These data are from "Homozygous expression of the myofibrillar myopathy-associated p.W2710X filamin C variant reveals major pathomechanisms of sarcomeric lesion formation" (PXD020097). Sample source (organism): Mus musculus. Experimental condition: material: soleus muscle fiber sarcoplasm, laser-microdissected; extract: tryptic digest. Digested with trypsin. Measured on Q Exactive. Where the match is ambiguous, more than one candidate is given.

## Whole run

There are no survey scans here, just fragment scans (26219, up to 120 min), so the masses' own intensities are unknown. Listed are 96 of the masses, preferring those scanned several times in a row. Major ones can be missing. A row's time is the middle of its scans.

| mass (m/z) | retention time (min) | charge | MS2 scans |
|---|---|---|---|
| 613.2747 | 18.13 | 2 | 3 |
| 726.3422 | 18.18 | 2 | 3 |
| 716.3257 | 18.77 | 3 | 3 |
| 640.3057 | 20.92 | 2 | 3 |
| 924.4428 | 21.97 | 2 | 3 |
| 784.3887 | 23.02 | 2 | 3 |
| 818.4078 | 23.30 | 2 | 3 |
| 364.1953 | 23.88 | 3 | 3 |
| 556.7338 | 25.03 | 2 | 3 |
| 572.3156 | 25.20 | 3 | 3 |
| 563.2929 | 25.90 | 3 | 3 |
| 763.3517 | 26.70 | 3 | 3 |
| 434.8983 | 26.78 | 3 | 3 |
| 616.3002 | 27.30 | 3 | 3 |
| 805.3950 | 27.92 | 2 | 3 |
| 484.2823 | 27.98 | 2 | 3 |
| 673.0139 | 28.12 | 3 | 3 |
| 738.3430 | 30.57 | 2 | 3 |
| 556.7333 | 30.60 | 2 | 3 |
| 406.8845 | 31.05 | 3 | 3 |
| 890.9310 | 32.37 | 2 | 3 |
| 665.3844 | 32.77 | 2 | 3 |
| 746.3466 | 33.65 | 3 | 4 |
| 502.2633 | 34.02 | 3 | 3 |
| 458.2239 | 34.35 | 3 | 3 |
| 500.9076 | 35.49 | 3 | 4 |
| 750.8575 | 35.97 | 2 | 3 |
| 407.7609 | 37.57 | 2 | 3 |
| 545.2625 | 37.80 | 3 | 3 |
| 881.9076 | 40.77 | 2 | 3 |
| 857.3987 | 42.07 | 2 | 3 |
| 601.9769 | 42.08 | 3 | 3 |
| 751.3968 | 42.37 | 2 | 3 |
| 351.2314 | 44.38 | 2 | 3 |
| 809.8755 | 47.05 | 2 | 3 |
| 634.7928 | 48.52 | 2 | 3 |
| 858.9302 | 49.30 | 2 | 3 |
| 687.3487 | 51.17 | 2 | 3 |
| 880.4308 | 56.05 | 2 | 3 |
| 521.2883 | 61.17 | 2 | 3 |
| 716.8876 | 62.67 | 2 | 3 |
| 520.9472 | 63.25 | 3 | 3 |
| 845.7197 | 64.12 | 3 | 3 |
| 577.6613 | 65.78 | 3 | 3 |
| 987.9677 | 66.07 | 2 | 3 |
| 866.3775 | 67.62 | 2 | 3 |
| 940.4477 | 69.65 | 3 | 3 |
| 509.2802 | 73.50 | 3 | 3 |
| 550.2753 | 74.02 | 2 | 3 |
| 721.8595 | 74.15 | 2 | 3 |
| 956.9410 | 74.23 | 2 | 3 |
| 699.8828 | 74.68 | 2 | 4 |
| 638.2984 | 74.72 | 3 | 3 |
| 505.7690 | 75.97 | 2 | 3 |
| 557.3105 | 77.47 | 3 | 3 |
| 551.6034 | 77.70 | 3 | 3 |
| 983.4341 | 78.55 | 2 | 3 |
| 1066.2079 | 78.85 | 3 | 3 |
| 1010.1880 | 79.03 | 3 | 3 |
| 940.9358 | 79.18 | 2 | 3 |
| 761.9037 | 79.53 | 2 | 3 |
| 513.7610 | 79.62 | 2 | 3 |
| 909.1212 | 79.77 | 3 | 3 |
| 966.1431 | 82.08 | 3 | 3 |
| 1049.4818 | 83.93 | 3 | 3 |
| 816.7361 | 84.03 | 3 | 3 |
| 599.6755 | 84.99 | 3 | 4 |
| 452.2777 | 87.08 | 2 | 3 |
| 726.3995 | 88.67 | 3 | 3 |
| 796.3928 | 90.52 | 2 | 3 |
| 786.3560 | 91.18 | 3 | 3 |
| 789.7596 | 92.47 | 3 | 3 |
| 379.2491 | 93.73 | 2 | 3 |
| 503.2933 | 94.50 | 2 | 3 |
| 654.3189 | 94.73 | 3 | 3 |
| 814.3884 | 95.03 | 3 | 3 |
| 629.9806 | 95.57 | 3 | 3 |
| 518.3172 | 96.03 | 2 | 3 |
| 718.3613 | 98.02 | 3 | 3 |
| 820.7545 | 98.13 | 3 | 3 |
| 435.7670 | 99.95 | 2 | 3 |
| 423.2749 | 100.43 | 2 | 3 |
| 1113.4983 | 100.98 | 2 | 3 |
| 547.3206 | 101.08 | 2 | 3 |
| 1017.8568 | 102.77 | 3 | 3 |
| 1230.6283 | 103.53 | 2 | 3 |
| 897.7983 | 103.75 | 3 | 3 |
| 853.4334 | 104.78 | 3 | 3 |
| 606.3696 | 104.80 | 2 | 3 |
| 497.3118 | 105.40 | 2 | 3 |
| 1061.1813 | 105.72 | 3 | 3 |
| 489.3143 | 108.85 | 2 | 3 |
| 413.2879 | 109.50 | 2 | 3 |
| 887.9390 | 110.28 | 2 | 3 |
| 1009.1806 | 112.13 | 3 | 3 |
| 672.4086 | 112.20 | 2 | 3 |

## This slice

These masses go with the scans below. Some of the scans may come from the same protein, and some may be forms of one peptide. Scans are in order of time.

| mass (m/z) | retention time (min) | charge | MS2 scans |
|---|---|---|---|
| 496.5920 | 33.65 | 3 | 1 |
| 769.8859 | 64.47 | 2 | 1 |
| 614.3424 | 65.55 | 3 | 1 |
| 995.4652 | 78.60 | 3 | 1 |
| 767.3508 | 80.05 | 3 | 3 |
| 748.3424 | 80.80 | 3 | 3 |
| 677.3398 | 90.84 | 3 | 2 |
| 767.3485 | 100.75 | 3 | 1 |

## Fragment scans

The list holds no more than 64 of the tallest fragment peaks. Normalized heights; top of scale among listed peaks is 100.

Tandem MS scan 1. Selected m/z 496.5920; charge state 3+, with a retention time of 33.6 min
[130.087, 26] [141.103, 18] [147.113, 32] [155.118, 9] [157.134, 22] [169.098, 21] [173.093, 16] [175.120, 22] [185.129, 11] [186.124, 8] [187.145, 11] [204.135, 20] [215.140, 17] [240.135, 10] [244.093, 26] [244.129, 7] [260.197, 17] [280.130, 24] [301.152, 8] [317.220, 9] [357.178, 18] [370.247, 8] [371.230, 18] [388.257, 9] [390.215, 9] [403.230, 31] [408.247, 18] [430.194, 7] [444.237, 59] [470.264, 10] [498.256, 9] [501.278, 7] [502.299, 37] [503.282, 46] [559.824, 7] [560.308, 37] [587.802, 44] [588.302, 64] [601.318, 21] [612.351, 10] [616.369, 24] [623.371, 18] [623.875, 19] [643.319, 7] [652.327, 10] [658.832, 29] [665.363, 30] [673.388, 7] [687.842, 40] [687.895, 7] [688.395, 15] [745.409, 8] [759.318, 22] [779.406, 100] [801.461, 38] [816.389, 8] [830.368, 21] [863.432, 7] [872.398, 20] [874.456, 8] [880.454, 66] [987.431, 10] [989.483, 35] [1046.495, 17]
Ranked matches: {"IAEK[+57.0215]DEEIDQLK": 0.50, "IAEKD[+57.0215]EEIDQLK": 0.15, "IAE[+57.0215]KDEEIDQLK": 0.05}
The fragments leave the site open.
Explained peaks (best match): y9^2+i (588.30), y4 (503.28), y9^2 (587.80), y11^2 (687.84), y8 (989.48), y1 (147.11), y1-NH3 (130.09), y5 (616.37), a2 (157.13), b7 (872.40), internal-IDQ (357.18), y3-NH3 (371.23), y2 (260.20), b2 (185.13), internal-IDQL (470.26), y10^2 (652.33), y3 (388.26), y7 (874.46), y3-H2O (370.25), y6 (745.41), internal-EK[+57.0215]D (430.19), y10-H2O^2 (643.32)

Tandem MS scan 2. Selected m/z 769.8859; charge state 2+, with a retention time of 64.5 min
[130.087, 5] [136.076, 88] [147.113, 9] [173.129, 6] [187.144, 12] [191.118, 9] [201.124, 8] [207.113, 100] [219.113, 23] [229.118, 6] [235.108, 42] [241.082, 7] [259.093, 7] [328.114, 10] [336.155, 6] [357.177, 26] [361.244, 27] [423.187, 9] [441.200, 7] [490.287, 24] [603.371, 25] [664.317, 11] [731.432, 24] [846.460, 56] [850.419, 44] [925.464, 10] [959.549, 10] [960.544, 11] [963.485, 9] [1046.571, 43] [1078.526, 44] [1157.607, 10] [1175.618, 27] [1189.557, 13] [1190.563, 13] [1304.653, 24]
Ranked matches: {"AYEESLDQLETLK": 0.99}
Explained peaks: a2 (207.11), Y immonium (136.08), y7 (846.46), y9 (1046.57), b2 (235.11), y10 (1175.62), y3 (361.24), internal-LDQ (357.18), y5 (603.37), y6 (731.43), y11 (1304.65), y4 (490.29), y10-H2O (1157.61), y8 (959.55), y1 (147.11), internal-SL (201.12), internal-EE (259.09), internal-EE-H2O (241.08), a3 (336.16), internal-SL-CO (173.13), internal-LD (229.12), y1-NH3 (130.09)

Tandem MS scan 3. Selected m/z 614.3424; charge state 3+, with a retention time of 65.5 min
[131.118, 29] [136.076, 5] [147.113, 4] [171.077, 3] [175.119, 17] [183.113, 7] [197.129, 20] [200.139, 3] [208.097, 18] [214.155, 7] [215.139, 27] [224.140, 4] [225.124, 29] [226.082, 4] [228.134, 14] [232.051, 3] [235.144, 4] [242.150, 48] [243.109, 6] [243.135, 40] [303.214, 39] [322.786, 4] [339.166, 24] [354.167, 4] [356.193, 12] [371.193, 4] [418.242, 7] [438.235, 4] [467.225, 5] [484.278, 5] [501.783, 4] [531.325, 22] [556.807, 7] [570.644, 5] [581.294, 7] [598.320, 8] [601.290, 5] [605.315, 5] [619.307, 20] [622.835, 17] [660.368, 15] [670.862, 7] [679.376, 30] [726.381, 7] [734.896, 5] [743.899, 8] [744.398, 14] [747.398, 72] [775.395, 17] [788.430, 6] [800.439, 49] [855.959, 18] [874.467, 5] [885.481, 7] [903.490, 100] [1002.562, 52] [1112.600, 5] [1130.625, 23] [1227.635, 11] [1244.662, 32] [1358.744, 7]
Ranked matches: {"IQLELNQVK[+27.9949]SEIDRK": 0.85}
Explained peaks: y7 (903.49), y6 (747.40), y8 (1002.56), y13^2 (800.44), b2 (242.15), internal-LE (243.14), y2 (303.21), y10 (1244.66), y11^2 (679.38), b2-NH3 (225.12), internal-LE-CO (215.14), y9 (1130.63), y4 (531.33), y14-NH3^2 (855.96), y10^2 (622.84), y5 (660.37), internal-LN (228.13), y12^2+i (744.40), internal-LNQ (356.19), y10-NH3 (1227.64), y12^2 (743.90), y7-H2O (885.48), y3 (418.24), a2 (214.16), y11-NH3^2 (670.86), y9-H2O^2 (556.81), internal-NQ (243.11), y9-H2O (1112.60), y12-H2O^2 (734.90), b4 (484.28), y8^2 (501.78), y1 (147.11), internal-QLE (371.19), b2-H2O (224.14), internal-LN-CO (200.14)

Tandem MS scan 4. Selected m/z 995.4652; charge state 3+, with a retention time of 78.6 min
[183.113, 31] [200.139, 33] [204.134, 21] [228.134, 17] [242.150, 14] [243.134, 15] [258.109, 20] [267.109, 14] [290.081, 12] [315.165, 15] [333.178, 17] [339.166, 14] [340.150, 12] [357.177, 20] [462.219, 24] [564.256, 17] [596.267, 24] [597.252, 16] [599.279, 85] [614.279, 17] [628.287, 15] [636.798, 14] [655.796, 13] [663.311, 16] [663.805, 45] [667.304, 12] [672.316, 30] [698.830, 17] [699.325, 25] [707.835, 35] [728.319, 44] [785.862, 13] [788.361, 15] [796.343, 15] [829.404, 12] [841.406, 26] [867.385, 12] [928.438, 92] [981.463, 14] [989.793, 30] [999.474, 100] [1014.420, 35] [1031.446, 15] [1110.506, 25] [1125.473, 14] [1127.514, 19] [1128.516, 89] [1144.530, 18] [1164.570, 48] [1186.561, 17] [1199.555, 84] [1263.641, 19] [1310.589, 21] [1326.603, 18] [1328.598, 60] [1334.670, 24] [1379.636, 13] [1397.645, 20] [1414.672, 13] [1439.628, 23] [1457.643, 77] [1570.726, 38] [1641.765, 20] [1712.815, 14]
Ranked matches: {"QVEQEKC[+57.0215]ELQAALEEAEASLEHEEGK": 0.50, "QVEQEKC[+57.0215]EIQAALEEAEASLEHEEGK": 0.50}
I/L variants: identical fragment masses.
Explained peaks (best match): y9 (999.47), y8 (928.44), y10 (1128.52), y5 (599.28), y11 (1199.56), y13 (1457.64), y12 (1328.60), b11-NH3^2 (663.81), y6 (728.32), y14 (1570.73), b8-NH3 (1014.42), b12^2 (707.84), a2 (200.14), b11^2 (672.32), precursor-NH3^3 (989.79), y7 (841.41), y10-H2O (1110.51), b12-NH3^2 (699.33), y4 (462.22), b5-H2O (596.27), y13-H2O (1439.63), y2 (204.13), y12-H2O (1310.59), y15 (1641.77), b3 (357.18), b12-NH3 (1397.65), internal-EQ (258.11), b9-NH3 (1127.51), b9 (1144.53), b23^2 (1326.60), y3 (333.18), b5 (614.28), b2 (228.13), b9-NH3^2 (564.26), b12-H2O^2 (698.83), b5-NH3 (597.25), b11-H2O^2 (663.31), internal-EL (243.13), b8 (1031.45), b10-NH3^2 (628.29), y3-H2O (315.17), internal-EH (267.11), b3-H2O (339.17), b10^2 (636.80), internal-LQ (242.15), y9-H2O (981.46), y14^2 (785.86), b12 (1414.67), y12-H2O^2 (655.80), b3-NH3 (340.15), internal-C[+57.0215]E (290.08)

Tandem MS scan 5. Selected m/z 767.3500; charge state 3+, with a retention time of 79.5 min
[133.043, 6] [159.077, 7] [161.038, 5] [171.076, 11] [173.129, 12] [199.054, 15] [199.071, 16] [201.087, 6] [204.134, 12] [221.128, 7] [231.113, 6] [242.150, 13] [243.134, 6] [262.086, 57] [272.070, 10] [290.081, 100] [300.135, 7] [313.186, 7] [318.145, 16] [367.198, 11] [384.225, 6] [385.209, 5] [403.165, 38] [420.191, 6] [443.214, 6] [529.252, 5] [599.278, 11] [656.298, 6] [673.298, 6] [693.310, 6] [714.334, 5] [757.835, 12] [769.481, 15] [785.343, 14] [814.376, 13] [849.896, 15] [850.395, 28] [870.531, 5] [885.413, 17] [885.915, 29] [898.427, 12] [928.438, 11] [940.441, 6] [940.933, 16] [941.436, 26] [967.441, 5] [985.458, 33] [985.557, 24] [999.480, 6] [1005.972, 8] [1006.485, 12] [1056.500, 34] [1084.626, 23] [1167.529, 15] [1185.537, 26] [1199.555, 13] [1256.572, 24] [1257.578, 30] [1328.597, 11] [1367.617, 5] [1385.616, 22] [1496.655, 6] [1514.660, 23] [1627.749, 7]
Ranked matches: {"C[+57.0215]ELQAALEEAEASLEH[+57.0215]EEGK": 0.35, "C[+57.0215]ELQAALEEAEASLE[+57.0215]HEEGK": 0.10, "C[+57.0215]EIQAALEEAEASLE[+57.0215]HEEGK": 0.10, "C[+57.0215]ELQAALEEAEASLEHEE[+57.0215]GK": 0.10}
Explained peaks (best match): b2 (290.08), a2 (262.09), b3 (403.17), y9 (1056.50), y8 (985.46), y11+i (1257.58), y16^2+i (885.92), y15^2+i (850.40), y10 (1185.54), y17-NH3^2+i (941.44), y11 (1256.57), y13 (1514.66), y12 (1385.62), y16^2 (885.41), y17-NH3^2 (940.93), y10-H2O (1167.53), y15^2 (849.90), y6 (785.34), y14^2 (814.38), internal-LQ (242.15), y7 (898.43), y13^2 (757.84), y2 (204.13), b2-H2O (272.07), internal-AS (159.08), internal-LQA (313.19), y14 (1627.75), y17-H2O^2 (940.44), internal-LQAA (384.23), y5 (656.30), y13-H2O (1496.66), b6 (673.30), a1 (133.04), y12^2 (693.31), internal-EL (243.13), internal-ALEE (443.21), internal-EA (201.09), internal-AALE (385.21), y12-H2O (1367.62), y8-H2O (967.44)

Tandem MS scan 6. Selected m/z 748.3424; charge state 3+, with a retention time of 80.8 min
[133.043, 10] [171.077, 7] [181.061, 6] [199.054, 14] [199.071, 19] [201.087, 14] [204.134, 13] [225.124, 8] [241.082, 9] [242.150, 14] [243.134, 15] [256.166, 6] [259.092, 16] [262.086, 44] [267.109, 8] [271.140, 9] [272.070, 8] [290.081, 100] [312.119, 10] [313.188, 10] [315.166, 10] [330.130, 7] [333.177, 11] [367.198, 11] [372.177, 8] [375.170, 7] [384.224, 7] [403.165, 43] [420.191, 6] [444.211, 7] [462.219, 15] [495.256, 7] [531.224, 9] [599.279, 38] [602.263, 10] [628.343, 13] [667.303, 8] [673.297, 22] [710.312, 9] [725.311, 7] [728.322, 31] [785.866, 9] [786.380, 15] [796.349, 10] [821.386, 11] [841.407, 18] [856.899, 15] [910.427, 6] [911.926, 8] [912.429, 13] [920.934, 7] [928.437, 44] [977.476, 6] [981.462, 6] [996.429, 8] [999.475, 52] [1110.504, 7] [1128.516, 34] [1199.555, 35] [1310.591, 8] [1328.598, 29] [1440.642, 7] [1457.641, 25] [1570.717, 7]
Ranked matches: {"C[+57.0215]ELQAALEEAEASLEHEEGK": 0.50, "C[+57.0215]EIQAALEEAEASLEHEEGK": 0.50}
I/L variants: identical fragment masses.
Explained peaks (best match): b2 (290.08), y9 (999.48), a2 (262.09), y8 (928.44), b3 (403.17), y5 (599.28), y11 (1199.56), y10 (1128.52), y6 (728.32), y12 (1328.60), y13 (1457.64), b6 (673.30), y7 (841.41), internal-EE (259.09), b7 (786.38), internal-EL (243.13), y16^2 (856.90), y4 (462.22), internal-EA (201.09), internal-LQ (242.15), y17-H2O^2+i (912.43), y2 (204.13), y15^2 (821.39), y3 (333.18), internal-EEA-H2O (312.12), y3-H2O (315.17), b5 (602.26), a1 (133.04), internal-LQA (313.19), y6-H2O (710.31), internal-QAA (271.14), b4 (531.22), y14^2 (785.87), internal-EE-H2O (241.08), y12-H2O (1310.59), internal-EH (267.11), internal-LEE (372.18), internal-EL-H2O (225.12), y17-H2O^2 (911.93), b2-H2O (272.07), y17^2 (920.93), internal-EEA (330.13), y10-H2O (1110.50), y14 (1570.72), y4-H2O (444.21), internal-LQAA (384.22), a3 (375.17), y8-H2O (910.43), y18^2 (977.48), internal-AAL (256.17), y9-H2O (981.46)

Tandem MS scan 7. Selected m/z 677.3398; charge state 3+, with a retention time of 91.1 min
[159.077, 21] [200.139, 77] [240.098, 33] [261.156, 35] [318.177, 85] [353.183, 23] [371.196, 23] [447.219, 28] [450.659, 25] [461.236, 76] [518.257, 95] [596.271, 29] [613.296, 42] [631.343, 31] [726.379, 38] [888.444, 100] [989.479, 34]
Ranked matches: {"NLQQEISDLTEQIAEGGK[+57.0215]": 0.20, "NLQQEISDLTEQIAE[+57.0215]GGK": 0.15}
The fragments leave the site open.
Explained peaks (best match): y8 (888.44), y5 (518.26), y3 (318.18), a2 (200.14), b5 (613.30), b6 (726.38), y2 (261.16), y6 (631.34), b5-NH3 (596.27), y4 (447.22), y7-H2O^2 (371.20)

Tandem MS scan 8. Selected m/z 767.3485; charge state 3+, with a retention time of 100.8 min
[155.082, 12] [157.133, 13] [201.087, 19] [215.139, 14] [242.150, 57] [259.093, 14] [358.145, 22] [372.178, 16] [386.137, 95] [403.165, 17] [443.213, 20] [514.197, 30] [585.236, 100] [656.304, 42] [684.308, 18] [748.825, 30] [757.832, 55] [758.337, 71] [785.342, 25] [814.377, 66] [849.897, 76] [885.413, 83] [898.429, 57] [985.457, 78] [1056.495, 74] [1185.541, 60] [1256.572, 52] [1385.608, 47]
Ranked matches: {"C[+57.0215]ELQAALEEAEASLEH[+57.0215]EEGK": 0.30, "C[+57.0215]EIQAALEEAEASLEH[+57.0215]EEGK": 0.30, "C[+57.0215]ELQAALEEAEASLEHEE[+57.0215]GK": 0.05, "C[+57.0215]ELQAALEEAEASLEHE[+57.0215]EGK": 0.05}
Explained peaks (best match): b5-NH3 (585.24), y16^2 (885.41), y8 (985.46), y15^2 (849.90), y9 (1056.50), y13^2+i (758.34), y14^2 (814.38), y10 (1185.54), y7 (898.43), internal-LQ (242.15), y13^2 (757.83), y11 (1256.57), y12 (1385.61), y5 (656.30), y13-H2O^2 (748.83), b4-NH3 (514.20), y6 (785.34), internal-ALEE (443.21), internal-EA (201.09), y12-H2O^2 (684.31), b3 (403.17), internal-LEE (372.18), internal-EE (259.09)

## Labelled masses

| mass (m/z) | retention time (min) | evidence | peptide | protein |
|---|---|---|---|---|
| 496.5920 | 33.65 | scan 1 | IAEK[+57.0215]DEEIDQLK (only a guess) | Myh2 (or a close relative), if the peptide is right |
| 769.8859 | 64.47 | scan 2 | AYEESLDQLETLK | Myh2 (or a close relative) |
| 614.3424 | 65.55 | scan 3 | IQLELNQVK[+27.9949]SEIDRK | Myh2 (or a close relative) |
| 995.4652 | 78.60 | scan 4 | QVEQEKC[+57.0215]ELQAALEEAEASLEHEEGK (I or L uncertain) | Myh2 (or a close relative) |
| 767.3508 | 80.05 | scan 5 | C[+57.0215]ELQAALEEAEASLEH[+57.0215]EEGK (only a guess) | Myh2 (or a close relative), if the peptide is right |
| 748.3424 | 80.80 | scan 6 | C[+57.0215]ELQAALEEAEASLEHEEGK (I or L uncertain) | Myh2 (or a close relative) |
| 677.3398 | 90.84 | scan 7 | NLQQEISDLTEQIAEGGK[+57.0215] (only a guess) | Myh2 (or a close relative), if the peptide is right |
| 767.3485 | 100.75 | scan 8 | C[+57.0215]ELQAALEEAEASLEH[+57.0215]EEGK (only a guess) | Myh2 (or a close relative), if the peptide is right |

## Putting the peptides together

- Scans 2, 3, 4 and 6: 4 peptides of Myosin-2 (Myh2, G3UW82). These scans cover residues 1494-1506, 1539-1564 and 1568-1582 of its 1942 residues. Each could also come from a close relative. Scans 1, 5, 7 and 8 may belong here too.